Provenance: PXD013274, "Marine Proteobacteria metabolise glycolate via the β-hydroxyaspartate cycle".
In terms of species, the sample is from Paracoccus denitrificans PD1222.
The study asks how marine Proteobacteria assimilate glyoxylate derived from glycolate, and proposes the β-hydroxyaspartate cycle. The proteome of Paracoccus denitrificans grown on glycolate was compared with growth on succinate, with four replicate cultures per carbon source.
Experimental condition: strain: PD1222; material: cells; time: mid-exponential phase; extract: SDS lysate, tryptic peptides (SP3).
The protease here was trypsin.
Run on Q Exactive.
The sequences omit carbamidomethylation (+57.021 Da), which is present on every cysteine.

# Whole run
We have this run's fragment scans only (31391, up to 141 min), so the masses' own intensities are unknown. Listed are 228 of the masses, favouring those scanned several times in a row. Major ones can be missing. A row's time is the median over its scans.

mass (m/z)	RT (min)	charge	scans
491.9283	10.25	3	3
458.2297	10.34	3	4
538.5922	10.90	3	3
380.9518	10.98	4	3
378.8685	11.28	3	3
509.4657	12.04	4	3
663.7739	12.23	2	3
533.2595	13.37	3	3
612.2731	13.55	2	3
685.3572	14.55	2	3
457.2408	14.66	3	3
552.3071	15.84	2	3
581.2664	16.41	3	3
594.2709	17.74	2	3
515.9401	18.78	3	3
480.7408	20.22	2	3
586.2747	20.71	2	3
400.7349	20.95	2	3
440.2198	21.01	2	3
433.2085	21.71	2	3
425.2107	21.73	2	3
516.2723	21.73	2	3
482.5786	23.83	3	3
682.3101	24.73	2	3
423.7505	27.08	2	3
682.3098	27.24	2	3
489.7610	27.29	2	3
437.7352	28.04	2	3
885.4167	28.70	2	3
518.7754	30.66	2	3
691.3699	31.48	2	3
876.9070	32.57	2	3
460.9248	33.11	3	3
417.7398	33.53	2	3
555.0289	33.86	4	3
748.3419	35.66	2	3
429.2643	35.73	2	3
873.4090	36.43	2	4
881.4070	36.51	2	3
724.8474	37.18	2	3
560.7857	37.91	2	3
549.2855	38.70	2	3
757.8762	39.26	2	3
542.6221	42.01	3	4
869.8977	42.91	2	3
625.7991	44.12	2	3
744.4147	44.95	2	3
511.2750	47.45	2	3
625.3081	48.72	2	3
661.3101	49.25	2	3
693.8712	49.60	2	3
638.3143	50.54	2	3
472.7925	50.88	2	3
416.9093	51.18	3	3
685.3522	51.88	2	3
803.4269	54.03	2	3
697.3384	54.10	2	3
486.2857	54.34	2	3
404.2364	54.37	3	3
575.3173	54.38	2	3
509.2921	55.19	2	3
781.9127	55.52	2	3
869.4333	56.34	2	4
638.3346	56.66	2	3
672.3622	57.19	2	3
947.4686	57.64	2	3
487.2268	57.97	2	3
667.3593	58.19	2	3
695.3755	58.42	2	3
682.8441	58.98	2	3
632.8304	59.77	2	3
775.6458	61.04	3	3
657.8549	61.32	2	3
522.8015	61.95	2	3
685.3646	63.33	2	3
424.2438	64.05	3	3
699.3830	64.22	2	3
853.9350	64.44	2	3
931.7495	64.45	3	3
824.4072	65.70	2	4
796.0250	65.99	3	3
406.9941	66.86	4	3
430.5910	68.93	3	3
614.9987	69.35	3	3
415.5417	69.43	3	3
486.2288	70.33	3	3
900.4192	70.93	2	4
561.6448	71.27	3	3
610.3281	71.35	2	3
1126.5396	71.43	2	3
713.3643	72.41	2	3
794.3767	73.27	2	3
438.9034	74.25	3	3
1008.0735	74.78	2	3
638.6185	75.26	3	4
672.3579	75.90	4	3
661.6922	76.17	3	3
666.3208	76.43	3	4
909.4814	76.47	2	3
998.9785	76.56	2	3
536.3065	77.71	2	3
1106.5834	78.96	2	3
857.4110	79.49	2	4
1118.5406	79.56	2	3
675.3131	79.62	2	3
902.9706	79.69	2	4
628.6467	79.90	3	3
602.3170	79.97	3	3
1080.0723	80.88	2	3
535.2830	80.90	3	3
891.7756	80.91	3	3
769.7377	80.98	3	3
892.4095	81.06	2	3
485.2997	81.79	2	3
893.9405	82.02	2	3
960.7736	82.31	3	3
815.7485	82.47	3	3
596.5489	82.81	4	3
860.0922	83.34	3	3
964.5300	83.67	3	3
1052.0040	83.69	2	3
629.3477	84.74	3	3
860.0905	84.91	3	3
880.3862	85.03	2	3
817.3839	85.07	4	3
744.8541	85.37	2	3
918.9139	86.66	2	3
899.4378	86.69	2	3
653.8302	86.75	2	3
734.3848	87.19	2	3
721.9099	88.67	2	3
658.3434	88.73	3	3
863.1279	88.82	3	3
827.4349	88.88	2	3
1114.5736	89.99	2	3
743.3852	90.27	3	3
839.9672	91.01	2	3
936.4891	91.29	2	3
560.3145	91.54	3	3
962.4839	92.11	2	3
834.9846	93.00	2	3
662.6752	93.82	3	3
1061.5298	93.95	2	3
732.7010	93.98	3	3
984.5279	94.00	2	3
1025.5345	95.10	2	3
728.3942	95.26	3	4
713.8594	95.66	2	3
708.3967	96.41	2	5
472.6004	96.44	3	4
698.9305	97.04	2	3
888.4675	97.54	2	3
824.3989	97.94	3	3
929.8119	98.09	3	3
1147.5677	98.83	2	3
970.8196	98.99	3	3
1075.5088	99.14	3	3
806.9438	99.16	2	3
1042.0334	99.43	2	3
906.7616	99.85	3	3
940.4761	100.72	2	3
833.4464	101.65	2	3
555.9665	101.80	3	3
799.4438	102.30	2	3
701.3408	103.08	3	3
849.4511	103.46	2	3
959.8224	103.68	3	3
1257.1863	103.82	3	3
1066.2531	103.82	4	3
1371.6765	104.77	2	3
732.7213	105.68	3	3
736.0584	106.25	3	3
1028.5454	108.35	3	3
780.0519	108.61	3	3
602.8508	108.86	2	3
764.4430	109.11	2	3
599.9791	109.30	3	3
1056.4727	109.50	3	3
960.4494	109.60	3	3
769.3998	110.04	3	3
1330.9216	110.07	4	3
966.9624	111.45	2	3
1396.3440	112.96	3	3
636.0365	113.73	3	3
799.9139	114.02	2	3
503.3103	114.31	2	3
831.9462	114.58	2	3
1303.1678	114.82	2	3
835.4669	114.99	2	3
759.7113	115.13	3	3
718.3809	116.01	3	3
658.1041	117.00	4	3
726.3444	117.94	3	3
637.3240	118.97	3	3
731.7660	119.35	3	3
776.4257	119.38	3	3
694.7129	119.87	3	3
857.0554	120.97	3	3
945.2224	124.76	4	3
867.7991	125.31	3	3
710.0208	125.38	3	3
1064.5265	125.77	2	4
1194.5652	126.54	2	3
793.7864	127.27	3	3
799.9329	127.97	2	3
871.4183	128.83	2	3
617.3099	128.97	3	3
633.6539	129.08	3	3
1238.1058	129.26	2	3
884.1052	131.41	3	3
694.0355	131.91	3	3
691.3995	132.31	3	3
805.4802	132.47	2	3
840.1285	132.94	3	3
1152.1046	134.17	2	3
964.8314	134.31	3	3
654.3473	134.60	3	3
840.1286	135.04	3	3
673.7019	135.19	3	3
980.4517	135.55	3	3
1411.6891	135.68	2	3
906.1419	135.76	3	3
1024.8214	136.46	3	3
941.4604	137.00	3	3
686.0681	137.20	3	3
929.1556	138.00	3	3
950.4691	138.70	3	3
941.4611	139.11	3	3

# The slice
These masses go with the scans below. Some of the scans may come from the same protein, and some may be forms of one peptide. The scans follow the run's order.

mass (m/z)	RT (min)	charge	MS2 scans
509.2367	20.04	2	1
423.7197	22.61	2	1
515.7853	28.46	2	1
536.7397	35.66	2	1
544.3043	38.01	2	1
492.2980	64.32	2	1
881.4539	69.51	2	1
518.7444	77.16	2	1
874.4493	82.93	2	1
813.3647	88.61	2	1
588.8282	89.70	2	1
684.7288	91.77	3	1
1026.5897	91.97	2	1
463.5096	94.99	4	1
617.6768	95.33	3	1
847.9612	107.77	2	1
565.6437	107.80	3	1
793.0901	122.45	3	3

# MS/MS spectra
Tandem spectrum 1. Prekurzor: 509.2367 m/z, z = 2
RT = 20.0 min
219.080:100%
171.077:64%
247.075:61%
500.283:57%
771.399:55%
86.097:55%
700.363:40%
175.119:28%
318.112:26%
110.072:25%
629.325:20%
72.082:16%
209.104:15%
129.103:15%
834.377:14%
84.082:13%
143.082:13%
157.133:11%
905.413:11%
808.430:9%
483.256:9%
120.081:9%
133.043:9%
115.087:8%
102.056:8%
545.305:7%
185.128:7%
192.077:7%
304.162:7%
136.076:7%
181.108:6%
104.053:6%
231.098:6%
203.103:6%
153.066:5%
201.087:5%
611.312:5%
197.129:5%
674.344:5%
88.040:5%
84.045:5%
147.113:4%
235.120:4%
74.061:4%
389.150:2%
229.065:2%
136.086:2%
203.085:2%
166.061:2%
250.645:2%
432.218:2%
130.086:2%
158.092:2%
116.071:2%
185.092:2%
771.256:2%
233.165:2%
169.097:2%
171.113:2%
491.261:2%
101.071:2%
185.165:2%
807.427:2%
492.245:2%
Peptide candidates:
1. DMAAEPVER (0.99)
Peak assignments:
mz,ion
175.119,y1
304.162,y2
500.283,y4
250.645,y4^2
629.325,y5
700.363,y6
771.399,y7
247.075,b2
318.112,b3
389.150,b4
158.092,y1-NH3
483.256,y4-NH3
611.312,y5-H2O
229.065,b2-H2O
88.040,a1
219.080,a2
115.087,int. AA-CO
143.082,int. AA
197.129,int. PV
201.087,int. AE
203.085,int. MA
72.082,immonium V
84.045,immonium E-H2O
102.056,immonium E
104.053,immonium M

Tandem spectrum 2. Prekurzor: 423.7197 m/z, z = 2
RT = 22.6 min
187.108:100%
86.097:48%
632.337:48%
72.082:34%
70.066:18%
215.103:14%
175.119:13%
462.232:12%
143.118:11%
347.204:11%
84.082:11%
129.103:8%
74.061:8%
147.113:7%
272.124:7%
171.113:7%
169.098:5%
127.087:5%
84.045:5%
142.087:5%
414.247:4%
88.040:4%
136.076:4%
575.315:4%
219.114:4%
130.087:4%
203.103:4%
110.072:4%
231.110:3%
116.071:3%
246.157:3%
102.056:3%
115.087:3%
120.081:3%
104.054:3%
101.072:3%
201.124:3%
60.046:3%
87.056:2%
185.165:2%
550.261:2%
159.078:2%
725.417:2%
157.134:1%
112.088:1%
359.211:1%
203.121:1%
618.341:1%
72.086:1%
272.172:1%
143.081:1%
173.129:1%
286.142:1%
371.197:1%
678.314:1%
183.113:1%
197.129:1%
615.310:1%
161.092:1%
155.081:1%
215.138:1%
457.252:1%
Peptide candidates:
1. DVGLDTAR (0.99)
Peak assignments:
mz,ion
175.119,y1
246.157,y2
347.204,y3
462.232,y4
575.315,y5
632.337,y6
215.103,b2
272.124,b3
615.310,y6-NH3
88.040,a1
187.108,a2
143.118,int. GL-CO
171.113,int. GL
286.142,int. GLD
72.082,immonium V
74.061,immonium T
86.097,immonium L/I
112.088,immonium R-NH3

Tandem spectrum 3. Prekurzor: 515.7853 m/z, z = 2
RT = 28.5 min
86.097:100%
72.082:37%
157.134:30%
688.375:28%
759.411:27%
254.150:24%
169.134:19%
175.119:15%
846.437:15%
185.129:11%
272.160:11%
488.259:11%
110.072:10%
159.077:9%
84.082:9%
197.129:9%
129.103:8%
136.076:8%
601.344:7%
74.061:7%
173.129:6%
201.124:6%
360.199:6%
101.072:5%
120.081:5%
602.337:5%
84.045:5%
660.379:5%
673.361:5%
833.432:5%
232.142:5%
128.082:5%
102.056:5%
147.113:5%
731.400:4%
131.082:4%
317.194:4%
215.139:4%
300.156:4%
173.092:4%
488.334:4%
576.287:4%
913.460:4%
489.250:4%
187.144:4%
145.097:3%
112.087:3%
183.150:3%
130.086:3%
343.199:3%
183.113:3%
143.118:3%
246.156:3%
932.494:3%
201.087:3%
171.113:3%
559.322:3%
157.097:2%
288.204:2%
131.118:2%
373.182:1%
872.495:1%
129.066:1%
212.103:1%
Peptide candidates:
1. ASLASLQQGR (0.99)
Peak assignments:
mz,ion
175.119,y1
232.142,y2
360.199,y3
488.259,y4
601.344,y5
688.375,y6
759.411,y7
872.495,y8
159.077,b2
272.160,b3
343.199,b4
254.150,b3-H2O
131.082,a2
157.134,int. LA-CO
173.129,int. SL-CO
183.113,int. SL-H2O
185.129,int. LA
201.124,int. SL
84.045,immonium Q-NH3
86.097,immonium L/I
101.072,immonium Q
112.087,immonium R-NH3

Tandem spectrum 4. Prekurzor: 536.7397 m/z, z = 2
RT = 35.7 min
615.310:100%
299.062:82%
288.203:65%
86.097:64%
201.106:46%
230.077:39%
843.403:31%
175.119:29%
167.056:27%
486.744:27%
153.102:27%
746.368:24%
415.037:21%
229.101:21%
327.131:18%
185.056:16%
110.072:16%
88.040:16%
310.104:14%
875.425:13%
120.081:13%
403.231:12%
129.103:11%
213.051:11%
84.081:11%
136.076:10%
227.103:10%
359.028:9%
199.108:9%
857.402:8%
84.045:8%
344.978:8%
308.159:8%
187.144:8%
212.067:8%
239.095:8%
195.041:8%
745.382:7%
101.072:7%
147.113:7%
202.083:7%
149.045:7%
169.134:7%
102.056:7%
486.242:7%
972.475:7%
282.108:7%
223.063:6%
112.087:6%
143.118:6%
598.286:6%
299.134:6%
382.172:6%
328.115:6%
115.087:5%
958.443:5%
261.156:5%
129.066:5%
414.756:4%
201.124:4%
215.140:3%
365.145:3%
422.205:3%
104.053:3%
Peptide candidates:
1. DNPMPDDLR (0.99)
Peak assignments:
mz,ion
175.119,y1
288.203,y2
403.231,y3
615.310,y5
308.159,y5^2
843.403,y7
422.205,y7^2
230.077,b2
327.131,b3
598.286,y5-NH3
212.067,b2-H2O
213.051,b2-NH3
310.104,b3-NH3
88.040,a1
202.083,a2
299.134,a3
201.106,int. PM-CO
229.101,int. PM
328.115,int. PDD
86.097,immonium L/I
104.053,immonium M
112.087,immonium R-NH3

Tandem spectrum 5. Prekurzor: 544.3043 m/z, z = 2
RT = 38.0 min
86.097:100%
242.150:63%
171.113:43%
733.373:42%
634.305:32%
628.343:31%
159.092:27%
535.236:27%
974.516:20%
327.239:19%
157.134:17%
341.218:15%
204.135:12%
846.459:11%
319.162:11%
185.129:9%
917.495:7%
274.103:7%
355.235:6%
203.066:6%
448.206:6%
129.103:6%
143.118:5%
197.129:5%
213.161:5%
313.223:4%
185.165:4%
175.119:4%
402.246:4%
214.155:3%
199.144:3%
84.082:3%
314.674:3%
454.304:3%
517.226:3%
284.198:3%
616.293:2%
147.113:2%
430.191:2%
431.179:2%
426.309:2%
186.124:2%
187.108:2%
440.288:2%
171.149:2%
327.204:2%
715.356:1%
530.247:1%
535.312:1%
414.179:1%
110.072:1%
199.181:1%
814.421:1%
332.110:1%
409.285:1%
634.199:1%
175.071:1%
Peptide candidates:
1. IGAIVVSEDGK (0.99)
Peak assignments:
mz,ion
147.113,y1
204.135,y2
319.162,y3
448.206,y4
535.236,y5
634.305,y6
733.373,y7
846.459,y8
917.495,y9
974.516,y10
171.113,b2
242.150,b3
355.235,b4
454.304,b5
129.103,y1-H2O
186.124,y2-H2O
187.108,y2-NH3
430.191,y4-H2O
431.179,y4-NH3
517.226,y5-H2O
616.293,y6-H2O
143.118,a2
214.155,a3
327.239,a4
426.309,a5
157.134,int. AI-CO
171.149,int. VV-CO
185.129,int. AI
185.165,int. IV-CO
199.144,int. VV
213.161,int. IV
284.198,int. AIV
332.110,int. SED
341.218,int. GAIV
84.082,immonium K-NH3
86.097,immonium L/I

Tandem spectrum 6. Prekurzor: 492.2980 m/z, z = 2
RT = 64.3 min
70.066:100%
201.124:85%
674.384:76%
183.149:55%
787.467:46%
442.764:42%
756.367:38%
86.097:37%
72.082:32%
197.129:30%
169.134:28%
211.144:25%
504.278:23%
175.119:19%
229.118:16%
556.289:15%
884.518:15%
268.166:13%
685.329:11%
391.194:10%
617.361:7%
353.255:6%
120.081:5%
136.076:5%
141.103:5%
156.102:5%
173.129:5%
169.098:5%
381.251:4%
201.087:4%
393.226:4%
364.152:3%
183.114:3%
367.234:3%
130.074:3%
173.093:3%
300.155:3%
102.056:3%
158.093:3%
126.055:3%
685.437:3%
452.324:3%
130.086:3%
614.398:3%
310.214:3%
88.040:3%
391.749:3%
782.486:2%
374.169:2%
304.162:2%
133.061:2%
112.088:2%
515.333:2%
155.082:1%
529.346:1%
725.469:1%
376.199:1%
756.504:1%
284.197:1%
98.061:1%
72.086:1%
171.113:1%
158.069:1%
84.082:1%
Peptide candidates:
1. VPLGILSER (0.99)
Peak assignments:
mz,ion
175.119,y1
304.162,y2
391.194,y3
504.278,y4
617.361,y5
674.384,y6
787.467,y7
884.518,y8
442.764,y8^2
197.129,b2
310.214,b3
367.234,b4
158.093,y1-NH3
374.169,y3-NH3
169.134,a2
171.113,int. LG
173.129,int. LS-CO
183.114,int. LS-H2O
183.149,int. PL-CO
201.124,int. LS
211.144,int. PL
268.166,int. PLG
284.197,int. LGI
381.251,int. PLGI
70.066,immonium P
72.082,immonium V
86.097,immonium L/I
102.056,immonium E
112.088,immonium R-NH3

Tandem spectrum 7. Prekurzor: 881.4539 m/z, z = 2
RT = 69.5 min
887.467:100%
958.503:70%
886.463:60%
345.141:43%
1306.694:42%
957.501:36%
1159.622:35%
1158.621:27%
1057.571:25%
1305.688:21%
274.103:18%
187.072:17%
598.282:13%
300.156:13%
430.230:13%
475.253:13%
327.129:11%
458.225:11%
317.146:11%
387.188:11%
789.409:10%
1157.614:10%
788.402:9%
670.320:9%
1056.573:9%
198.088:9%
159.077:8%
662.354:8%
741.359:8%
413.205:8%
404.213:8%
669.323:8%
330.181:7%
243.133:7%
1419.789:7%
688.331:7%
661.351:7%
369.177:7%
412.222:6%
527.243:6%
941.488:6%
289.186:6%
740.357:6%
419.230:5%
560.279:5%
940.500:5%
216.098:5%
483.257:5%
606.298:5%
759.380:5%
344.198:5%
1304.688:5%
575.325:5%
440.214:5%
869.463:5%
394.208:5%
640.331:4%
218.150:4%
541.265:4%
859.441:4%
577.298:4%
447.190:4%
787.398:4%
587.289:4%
Peptide candidates:
1. ASGEIFTVAPGASVADAAK (0.99)
Peak assignments:
mz,ion
218.150,y2
289.186,y3
404.213,y4
475.253,y5
661.351,y7
789.409,y9
886.463,y10
957.501,y11
1056.573,y12
1157.614,y13
1304.688,y14
159.077,b2
216.098,b3
345.141,b4
458.225,b5
387.188,y4-NH3
198.088,b3-H2O
327.129,b4-H2O
440.214,b5-H2O
587.289,b6-H2O
688.331,b7-H2O
787.398,b8-H2O
317.146,a4
430.230,a5
274.103,int. SGE
300.156,int. GEI
412.222,int. PGASV
419.230,int. FTVA
483.257,int. PGASVA

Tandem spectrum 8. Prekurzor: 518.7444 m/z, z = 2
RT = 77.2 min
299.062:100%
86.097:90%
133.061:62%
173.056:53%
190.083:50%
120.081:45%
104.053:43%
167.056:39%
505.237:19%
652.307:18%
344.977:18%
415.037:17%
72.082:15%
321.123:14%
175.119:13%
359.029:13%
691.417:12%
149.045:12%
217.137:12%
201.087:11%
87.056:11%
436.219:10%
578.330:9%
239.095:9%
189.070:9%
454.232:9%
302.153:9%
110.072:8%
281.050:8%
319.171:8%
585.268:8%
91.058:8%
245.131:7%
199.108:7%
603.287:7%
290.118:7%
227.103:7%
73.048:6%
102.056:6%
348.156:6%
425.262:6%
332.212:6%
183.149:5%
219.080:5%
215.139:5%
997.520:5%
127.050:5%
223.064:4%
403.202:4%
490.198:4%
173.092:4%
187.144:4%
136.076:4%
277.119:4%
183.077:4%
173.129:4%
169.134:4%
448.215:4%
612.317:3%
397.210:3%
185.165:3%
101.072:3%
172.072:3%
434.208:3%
Peptide candidates:
1. EALTGMIMGN (0.99)
Peak assignments:
mz,ion
133.061,y1
190.083,y2
321.123,y3
434.208,y4
201.087,b2
603.287,b6
172.072,y2-H2O
173.056,y2-NH3
183.077,b2-H2O
397.210,b4-H2O
454.232,b5-H2O
585.268,b6-H2O
102.056,a1
173.092,a2
187.144,int. LT-CO
189.070,int. GM
215.139,int. LT
217.137,int. MI-CO
245.131,int. MI
290.118,int. TGM
302.153,int. GMI
403.202,int. LTGM
86.097,immonium L/I
87.056,immonium N
104.053,immonium M
Probable co-eluting peptide: LVVHEIPIFGEGSR/3 at m/z 518.29, with y1 175.119, y3 319.171, y4 448.215, y5 505.237, b5 578.330, y6 652.307, b6 691.417

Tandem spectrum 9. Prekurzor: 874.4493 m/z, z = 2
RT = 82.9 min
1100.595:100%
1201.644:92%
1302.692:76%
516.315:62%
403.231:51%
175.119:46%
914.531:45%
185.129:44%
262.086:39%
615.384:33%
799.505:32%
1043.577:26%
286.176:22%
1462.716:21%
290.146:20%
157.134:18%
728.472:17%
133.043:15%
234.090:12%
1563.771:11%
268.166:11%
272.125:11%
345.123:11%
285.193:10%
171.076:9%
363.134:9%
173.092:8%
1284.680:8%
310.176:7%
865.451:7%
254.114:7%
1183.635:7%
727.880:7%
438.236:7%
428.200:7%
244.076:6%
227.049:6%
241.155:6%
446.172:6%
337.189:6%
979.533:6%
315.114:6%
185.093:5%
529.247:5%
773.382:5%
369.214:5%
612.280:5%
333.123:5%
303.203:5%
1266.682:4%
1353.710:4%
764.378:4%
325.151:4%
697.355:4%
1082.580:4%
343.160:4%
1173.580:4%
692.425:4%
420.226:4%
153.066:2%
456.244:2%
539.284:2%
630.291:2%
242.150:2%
Peptide candidates:
1. LATCTTGEDALVILDR (0.99)
Peak assignments:
mz,ion
175.119,y1
290.146,y2
403.231,y3
516.315,y4
615.384,y5
728.472,y6
799.505,y7
914.531,y8
1043.577,y9
1100.595,y10
1201.644,y11
1302.692,y12
1462.716,y13
1563.771,y14
185.129,b2
286.176,b3
1082.580,y10-H2O
1183.635,y11-H2O
1284.680,y12-H2O
773.382,y14-H2O^2
268.166,b3-H2O
428.200,b4-H2O
529.247,b5-H2O
630.291,b6-H2O
157.134,a2
865.451,precursor-H2O^2
173.092,int. AT
234.090,int. TC-CO
244.076,int. TC-H2O
262.086,int. TC
315.114,int. ATC-H2O
333.123,int. ATC
345.123,int. TCT-H2O
363.134,int. TCT
133.043,immonium C(cam)

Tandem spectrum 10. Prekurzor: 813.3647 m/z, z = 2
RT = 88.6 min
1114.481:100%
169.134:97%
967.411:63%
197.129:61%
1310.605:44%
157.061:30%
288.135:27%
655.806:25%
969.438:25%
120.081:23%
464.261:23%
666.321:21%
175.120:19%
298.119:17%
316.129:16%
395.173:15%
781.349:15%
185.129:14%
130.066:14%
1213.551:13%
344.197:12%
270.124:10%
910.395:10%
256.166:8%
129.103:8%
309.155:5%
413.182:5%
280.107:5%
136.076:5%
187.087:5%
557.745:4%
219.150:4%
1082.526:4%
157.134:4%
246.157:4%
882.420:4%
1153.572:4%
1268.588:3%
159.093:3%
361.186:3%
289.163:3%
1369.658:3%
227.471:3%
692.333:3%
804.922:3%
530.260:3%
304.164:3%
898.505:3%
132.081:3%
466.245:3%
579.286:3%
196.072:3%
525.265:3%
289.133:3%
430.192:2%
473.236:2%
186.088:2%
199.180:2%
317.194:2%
Peptide candidates:
1. EWPVFGEDSDFAAR (0.99)
Peak assignments:
mz,ion
175.120,y1
246.157,y2
317.194,y3
464.261,y4
579.286,y5
666.321,y6
781.349,y7
910.395,y8
967.411,y9
1114.481,y10
557.745,y10^2
1213.551,y11
1310.605,y12
655.806,y12^2
316.129,b2
413.182,b3
298.119,b2-H2O
395.173,b3-H2O
288.135,a2
169.134,int. PV-CO
197.129,int. PV
304.164,int. VFG
344.197,int. PVF
530.260,int. PVFGE
120.081,immonium F
159.093,immonium W

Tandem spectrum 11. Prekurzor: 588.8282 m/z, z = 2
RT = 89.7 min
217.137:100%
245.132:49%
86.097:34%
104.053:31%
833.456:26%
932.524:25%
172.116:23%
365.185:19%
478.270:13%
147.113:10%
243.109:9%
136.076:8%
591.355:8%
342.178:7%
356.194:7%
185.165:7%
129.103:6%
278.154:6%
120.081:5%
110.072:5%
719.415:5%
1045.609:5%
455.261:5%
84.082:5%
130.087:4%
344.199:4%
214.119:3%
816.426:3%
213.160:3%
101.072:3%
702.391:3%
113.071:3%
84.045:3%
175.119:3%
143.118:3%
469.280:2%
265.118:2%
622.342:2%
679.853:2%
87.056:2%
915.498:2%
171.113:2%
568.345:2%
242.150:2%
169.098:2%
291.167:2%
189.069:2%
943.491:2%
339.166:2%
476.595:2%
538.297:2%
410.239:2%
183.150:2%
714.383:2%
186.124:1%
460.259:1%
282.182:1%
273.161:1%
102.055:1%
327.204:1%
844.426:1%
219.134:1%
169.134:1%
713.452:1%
Peptide candidates:
1. MLVNQILSMK (0.99)
Peak assignments:
mz,ion
147.113,y1
278.154,y2
365.185,y3
478.270,y4
591.355,y5
719.415,y6
833.456,y7
932.524,y8
1045.609,y9
245.132,b2
344.199,b3
129.103,y1-H2O
130.087,y1-NH3
460.259,y4-H2O
702.391,y6-NH3
816.426,y7-NH3
915.498,y8-NH3
217.137,a2
185.165,int. LV-CO
186.124,int. VN-CO
213.160,int. LV
214.119,int. VN
242.150,int. QI
243.109,int. NQ
327.204,int. LVN
342.178,int. VNQ
356.194,int. NQI
455.261,int. LVNQ
469.280,int. NQIL
84.045,immonium Q-NH3
84.082,immonium K-NH3
86.097,immonium L/I
87.056,immonium N
101.072,immonium Q
104.053,immonium M

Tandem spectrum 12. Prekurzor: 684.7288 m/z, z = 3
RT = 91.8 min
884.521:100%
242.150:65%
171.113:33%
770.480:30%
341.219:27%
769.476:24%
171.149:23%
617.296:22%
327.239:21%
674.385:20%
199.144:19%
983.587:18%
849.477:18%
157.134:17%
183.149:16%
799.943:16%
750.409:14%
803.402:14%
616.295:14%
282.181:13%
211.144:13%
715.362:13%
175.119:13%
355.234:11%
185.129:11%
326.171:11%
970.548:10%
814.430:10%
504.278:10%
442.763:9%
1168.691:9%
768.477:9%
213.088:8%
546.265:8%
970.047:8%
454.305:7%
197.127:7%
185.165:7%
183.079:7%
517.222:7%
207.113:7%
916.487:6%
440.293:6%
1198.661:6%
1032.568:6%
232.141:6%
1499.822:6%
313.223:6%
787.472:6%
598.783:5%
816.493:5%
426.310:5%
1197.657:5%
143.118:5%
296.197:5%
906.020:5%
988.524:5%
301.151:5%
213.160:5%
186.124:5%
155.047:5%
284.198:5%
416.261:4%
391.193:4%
Relative to scan 5, the neutral mass is about 964.57 Da heavier. Shared peaks include scan 5's b2, b3, b4 and b5. Shifted by that mass: that scan's y5 to 1499.822 (y14 here).
Peptide candidates:
1. IGAIVVSEDGKVPLGILSER (0.99)
Peak assignments:
mz,ion
175.119,y1
391.193,y3
504.278,y4
674.385,y6
787.472,y7
884.521,y8
442.763,y8^2
983.587,y9
1499.822,y14
750.409,y14^2
799.943,y15^2
849.477,y16^2
906.020,y17^2
970.047,y19^2
171.113,b2
242.150,b3
355.234,b4
454.305,b5
143.118,a2
327.239,a4
426.310,a5
157.134,int. AI-CO
171.149,int. VV-CO
183.149,int. PL-CO
185.129,int. AI
185.165,int. IV-CO
186.124,int. GK
197.127,int. VP
199.144,int. VV
211.144,int. PL
213.160,int. IV
284.198,int. AIV
301.151,int. DGK
341.219,int. GAIV
970.548,y19^2 M+1

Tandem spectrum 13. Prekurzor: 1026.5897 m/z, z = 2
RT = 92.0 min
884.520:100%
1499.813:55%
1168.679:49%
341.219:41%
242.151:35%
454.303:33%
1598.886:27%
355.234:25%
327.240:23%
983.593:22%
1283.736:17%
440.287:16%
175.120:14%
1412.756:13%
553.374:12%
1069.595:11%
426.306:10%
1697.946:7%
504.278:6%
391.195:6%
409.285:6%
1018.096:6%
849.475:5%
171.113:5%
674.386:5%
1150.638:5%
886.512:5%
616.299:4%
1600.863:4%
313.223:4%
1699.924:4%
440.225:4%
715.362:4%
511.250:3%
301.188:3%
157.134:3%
The same neutral mass as scan 12, at another charge and at about the same time. The peaks in common include that scan's y1, y3, y4, y6, y8, y9, y14 and y16^2.
Peptide candidates:
1. IGAIVVSEDGKVPLGILSER (0.99)
Peak assignments:
mz,ion
175.120,y1
391.195,y3
504.278,y4
674.386,y6
884.520,y8
983.593,y9
1283.736,y12
1499.813,y14
1598.886,y15
1697.946,y16
849.475,y16^2
171.113,b2
242.151,b3
355.234,b4
454.303,b5
553.374,b6
1069.595,b11
1150.638,b12-H2O
327.240,a4
426.306,a5
341.219,int. GAIV

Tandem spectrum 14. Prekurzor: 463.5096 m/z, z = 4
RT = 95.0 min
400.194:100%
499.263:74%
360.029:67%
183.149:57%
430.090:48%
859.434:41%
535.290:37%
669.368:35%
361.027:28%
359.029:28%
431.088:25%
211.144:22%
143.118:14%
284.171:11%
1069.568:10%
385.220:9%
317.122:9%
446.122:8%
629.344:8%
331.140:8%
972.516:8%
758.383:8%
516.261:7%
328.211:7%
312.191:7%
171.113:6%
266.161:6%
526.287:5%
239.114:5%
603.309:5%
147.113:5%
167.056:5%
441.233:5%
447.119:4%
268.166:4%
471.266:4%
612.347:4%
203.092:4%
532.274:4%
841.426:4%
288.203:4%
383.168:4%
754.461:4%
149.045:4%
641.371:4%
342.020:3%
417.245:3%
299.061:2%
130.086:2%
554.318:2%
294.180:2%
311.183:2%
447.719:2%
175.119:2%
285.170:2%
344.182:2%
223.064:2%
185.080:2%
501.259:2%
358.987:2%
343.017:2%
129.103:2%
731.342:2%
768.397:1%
Peptide candidates:
1. RGADVLGLPITELMTHK (0.99)
Peak assignments:
mz,ion
147.113,y1
284.171,y2
385.220,y3
516.261,y4
629.344,y5
758.383,y6
859.434,y7
972.516,y8
1069.568,y9
535.290,y9^2
285.170,b3
400.194,b4
499.263,b5
612.347,b6
669.368,b7
129.103,y1-H2O
130.086,y1-NH3
266.161,y2-H2O
841.426,y7-H2O
526.287,y9-H2O^2
383.168,b4-NH3
471.266,a5
641.371,a7
143.118,int. LG-CO
171.113,int. LG
183.149,int. LP-CO
211.144,int. LP
239.114,int. TH
268.166,int. GLP
294.180,int. PIT-H2O
312.191,int. PIT
344.182,int. ITE
441.233,int. PITE
554.318,int. PITEL

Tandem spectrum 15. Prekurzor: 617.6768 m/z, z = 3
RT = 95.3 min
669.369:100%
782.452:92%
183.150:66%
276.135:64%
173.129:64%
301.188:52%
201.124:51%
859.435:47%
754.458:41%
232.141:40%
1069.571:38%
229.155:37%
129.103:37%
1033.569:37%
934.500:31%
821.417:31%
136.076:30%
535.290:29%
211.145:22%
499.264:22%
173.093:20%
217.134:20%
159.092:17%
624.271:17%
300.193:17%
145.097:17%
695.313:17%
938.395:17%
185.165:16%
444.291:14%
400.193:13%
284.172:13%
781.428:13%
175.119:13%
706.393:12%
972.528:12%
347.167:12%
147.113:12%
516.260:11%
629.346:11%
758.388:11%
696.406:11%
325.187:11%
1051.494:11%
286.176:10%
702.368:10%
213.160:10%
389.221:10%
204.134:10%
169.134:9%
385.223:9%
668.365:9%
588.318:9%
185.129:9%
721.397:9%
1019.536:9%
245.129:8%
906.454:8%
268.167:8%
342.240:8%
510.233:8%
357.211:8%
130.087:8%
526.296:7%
The same neutral mass as scan 14, at another charge and at about the same time. The peaks in common include that scan's y3, y4, y5, y6, y7, y8, y9 and y9^2.
Peptide candidates:
1. RGADVLGLPITELMTHK (0.99)
Peak assignments:
mz,ion
147.113,y1
284.172,y2
385.223,y3
516.260,y4
629.346,y5
758.388,y6
859.435,y7
972.528,y8
1069.571,y9
535.290,y9^2
400.193,b4
499.264,b5
669.369,b7
782.452,b8
129.103,y1-H2O
130.087,y1-NH3
668.365,y12-NH3^2
754.458,a8
268.167,int. GLP

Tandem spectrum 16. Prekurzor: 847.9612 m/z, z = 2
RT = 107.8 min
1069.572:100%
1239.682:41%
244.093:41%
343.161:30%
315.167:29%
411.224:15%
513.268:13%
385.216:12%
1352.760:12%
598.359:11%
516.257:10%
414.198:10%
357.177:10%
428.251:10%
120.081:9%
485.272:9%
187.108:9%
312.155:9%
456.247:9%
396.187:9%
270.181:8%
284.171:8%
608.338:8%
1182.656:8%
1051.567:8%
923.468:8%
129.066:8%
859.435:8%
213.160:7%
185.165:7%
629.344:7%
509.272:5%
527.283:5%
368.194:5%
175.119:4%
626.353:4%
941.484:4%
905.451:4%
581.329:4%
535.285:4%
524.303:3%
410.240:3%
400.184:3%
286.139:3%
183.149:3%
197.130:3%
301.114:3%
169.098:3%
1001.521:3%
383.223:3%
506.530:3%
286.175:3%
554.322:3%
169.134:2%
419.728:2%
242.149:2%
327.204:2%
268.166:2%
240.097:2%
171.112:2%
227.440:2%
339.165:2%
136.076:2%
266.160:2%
Against scan 15, the neutral mass is about 156.10 Da lighter. The peaks in common include that scan's y2, y3, y4, y5, y7, y9 and y9^2. Moved by the same mass: scan 15's b4 to 244.093 (b3 here), b5 to 343.161 (b4 here), b7 to 513.268 (b6 here), b8 to 626.353 (b7 here).
Peptide candidates:
1. GADVLGLPITELMTHK (0.99)
Peak assignments:
mz,ion
284.171,y2
385.216,y3
516.257,y4
629.344,y5
859.435,y7
1069.572,y9
535.285,y9^2
1182.656,y10
1239.682,y11
1352.760,y12
129.066,b2
244.093,b3
343.161,b4
456.247,b5
513.268,b6
626.353,b7
266.160,y2-H2O
368.194,y3-NH3
1051.567,y9-H2O
608.338,b7-H2O
315.167,a4
428.251,a5
485.272,a6
598.359,a7
171.112,int. LG
185.165,int. VL-CO
213.160,int. VL
268.166,int. GLP
270.181,int. VLG
286.139,int. ADV
554.322,int. PITEL

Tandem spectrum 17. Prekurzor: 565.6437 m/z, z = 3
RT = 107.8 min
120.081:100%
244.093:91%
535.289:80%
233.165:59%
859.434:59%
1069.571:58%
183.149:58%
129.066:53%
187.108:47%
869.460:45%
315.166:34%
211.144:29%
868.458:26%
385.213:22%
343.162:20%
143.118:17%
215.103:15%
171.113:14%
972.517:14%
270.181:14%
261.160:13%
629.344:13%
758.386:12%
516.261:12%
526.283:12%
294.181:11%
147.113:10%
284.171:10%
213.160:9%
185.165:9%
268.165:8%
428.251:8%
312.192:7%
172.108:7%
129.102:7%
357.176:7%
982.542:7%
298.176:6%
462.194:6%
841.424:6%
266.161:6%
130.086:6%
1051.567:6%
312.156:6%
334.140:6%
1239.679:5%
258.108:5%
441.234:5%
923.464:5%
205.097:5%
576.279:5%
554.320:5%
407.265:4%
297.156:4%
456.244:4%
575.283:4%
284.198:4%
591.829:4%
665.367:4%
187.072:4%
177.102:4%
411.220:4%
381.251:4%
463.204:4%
Same neutral mass as scan 16, at another charge and at about the same time. Recurring here: that scan's b5, y2, y4, y5, y7, y9, y9^2 and y11.
Peptide candidates:
1. GADVLGLPITELMTHK (0.99)
Peak assignments:
mz,ion
147.113,y1
284.171,y2
516.261,y4
629.344,y5
758.386,y6
859.434,y7
972.517,y8
1069.571,y9
535.289,y9^2
591.829,y10^2
1239.679,y11
129.066,b2
244.093,b3
343.162,b4
456.244,b5
129.102,y1-H2O
130.086,y1-NH3
266.161,y2-H2O
841.424,y7-H2O
1051.567,y9-H2O
526.283,y9-H2O^2
315.166,a4
428.251,a5
143.118,int. LG-CO
171.113,int. LG
183.149,int. LP-CO
185.165,int. VL-CO
187.072,int. AD
187.108,int. DV-CO
211.144,int. LP
213.160,int. VL
215.103,int. DV
268.165,int. GLP
270.181,int. VLG
284.198,int. LGL
294.181,int. PIT-H2O
312.192,int. PIT
381.251,int. LGLP
441.234,int. PITE
554.320,int. PITEL

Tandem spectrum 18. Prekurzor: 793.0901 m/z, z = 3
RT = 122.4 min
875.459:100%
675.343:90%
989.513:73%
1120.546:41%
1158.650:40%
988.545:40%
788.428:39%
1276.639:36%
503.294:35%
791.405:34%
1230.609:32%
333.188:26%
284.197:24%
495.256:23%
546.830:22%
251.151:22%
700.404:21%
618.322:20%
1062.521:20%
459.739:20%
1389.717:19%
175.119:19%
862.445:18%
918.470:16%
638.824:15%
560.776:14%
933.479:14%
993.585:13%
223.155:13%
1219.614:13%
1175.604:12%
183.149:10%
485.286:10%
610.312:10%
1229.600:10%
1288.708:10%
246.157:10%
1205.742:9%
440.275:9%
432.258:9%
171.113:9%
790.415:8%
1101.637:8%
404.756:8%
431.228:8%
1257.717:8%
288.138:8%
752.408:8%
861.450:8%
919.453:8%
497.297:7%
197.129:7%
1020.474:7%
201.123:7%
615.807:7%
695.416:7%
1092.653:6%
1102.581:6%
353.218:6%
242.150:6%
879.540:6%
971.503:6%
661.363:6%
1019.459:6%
Peptide candidates:
1. HLPVVDEAGAMVGLISIGDAVSAR (0.99)
Peak assignments:
mz,ion
175.119,y1
246.157,y2
333.188,y3
432.258,y4
503.294,y5
618.322,y6
675.343,y7
788.428,y8
875.459,y9
988.545,y10
1101.637,y11
1158.650,y12
1257.717,y13
251.151,b2
661.363,b6
790.415,b7
861.450,b8
431.228,b8^2
918.470,b9
459.739,b9^2
989.513,b10
495.256,b10^2
1120.546,b11
560.776,b11^2
1219.614,b12
610.312,b12^2
1276.639,b13
638.824,b13^2
1389.717,b14
485.286,y5-H2O
971.503,b10-H2O
223.155,a2
171.113,int. GL
197.129,int. PV
201.123,int. IS
284.197,int. GLI
288.138,int. MVG

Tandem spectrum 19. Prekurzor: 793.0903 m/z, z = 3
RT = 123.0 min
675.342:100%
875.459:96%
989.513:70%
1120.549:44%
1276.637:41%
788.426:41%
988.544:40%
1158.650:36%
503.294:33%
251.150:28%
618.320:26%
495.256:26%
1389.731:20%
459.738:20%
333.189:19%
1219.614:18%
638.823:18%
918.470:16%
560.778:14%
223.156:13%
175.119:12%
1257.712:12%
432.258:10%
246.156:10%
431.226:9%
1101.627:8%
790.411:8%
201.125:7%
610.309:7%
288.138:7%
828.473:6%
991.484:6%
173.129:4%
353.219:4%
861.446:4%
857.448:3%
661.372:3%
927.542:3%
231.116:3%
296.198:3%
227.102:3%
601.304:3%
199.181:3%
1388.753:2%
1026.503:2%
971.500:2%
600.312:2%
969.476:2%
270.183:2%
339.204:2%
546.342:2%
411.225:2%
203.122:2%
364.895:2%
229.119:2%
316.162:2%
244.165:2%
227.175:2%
Same precursor as scan 18. Recurring here: that scan's y6, y7, y8, y9, y10, y11, y12 and y13.
Peptide candidates:
1. HLPVVDEAGAMVGLISIGDAVSAR (0.99)
Peak assignments:
mz,ion
175.119,y1
246.156,y2
333.189,y3
432.258,y4
503.294,y5
618.320,y6
675.342,y7
788.426,y8
875.459,y9
988.544,y10
1101.627,y11
1158.650,y12
1257.712,y13
1388.753,y14
251.150,b2
546.342,b5
661.372,b6
790.411,b7
861.446,b8
431.226,b8^2
918.470,b9
459.738,b9^2
989.513,b10
495.256,b10^2
1120.549,b11
560.778,b11^2
1219.614,b12
610.309,b12^2
1276.637,b13
638.823,b13^2
1389.731,b14
316.162,y3-NH3
600.312,y6-H2O
857.448,y9-H2O
971.500,b10-H2O
223.156,a2
173.129,int. IS-CO
199.181,int. LI-CO
201.125,int. IS
203.122,int. MV-CO
227.175,int. LI
231.116,int. MV
270.183,int. VGL
288.138,int. MVG
296.198,int. PVV
411.225,int. PVVD

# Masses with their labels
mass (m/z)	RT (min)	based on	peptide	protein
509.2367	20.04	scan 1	DMAAEPVER	Transcriptional regulator, Fis family (A1BC05)
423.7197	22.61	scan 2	DVGLDTAR	Transcriptional regulator, Fis family (A1BC05)
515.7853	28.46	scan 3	ASLASLQQGR	Transcriptional regulator, Fis family (A1BC05)
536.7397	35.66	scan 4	DNPMPDDLR	Transcriptional regulator, Fis family (A1BC05)
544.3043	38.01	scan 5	IGAIVVSEDGK	Putative signal-transduction protein with CBS domains (A1BAJ7)
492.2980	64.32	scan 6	VPLGILSER	Putative signal-transduction protein with CBS domains (A1BAJ7)
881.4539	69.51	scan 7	ASGEIFTVAPGASVADAAK	Putative signal-transduction protein with CBS domains (A1BAJ7)
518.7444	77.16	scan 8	EALTGMIMGN	Putative signal-transduction protein with CBS domains (A1BAJ7)
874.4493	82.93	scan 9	LATCTTGEDALVILDR	Putative signal-transduction protein with CBS domains (A1BAJ7)
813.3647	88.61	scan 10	EWPVFGEDSDFAAR	Transcriptional regulator, Fis family (A1BC05)
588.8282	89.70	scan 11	MLVNQILSMK	Putative signal-transduction protein with CBS domains (A1BAJ7)
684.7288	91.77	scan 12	IGAIVVSEDGKVPLGILSER	Putative signal-transduction protein with CBS domains (A1BAJ7)
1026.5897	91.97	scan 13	IGAIVVSEDGKVPLGILSER	Putative signal-transduction protein with CBS domains (A1BAJ7)
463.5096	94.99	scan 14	RGADVLGLPITELMTHK	Putative signal-transduction protein with CBS domains (A1BAJ7)
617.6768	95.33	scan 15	RGADVLGLPITELMTHK	Putative signal-transduction protein with CBS domains (A1BAJ7)
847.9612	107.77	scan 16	GADVLGLPITELMTHK	Putative signal-transduction protein with CBS domains (A1BAJ7)
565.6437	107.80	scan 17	GADVLGLPITELMTHK	Putative signal-transduction protein with CBS domains (A1BAJ7)
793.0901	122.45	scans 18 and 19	HLPVVDEAGAMVGLISIGDAVSAR	Putative signal-transduction protein with CBS domains (A1BAJ7)

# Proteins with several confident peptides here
- Scans 1, 2, 3, 4 and 10: 5 peptides of Transcriptional regulator, Fis family (Pden_4989, A1BC05). These scans cover residues 30-38, 93-116, 142-149 and 153-161 of its 209 residues.
- Scans 5, 6, 7, 8, 9, 11, 12, 13, 14, 15, 16, 17, 18 and 19: 10 peptides of Putative signal-transduction protein with CBS domains (Pden_4477, A1BAJ7). These scans cover residues 1-29, 36-55, 64-96, 104-127 and 136-145 of its 145 residues.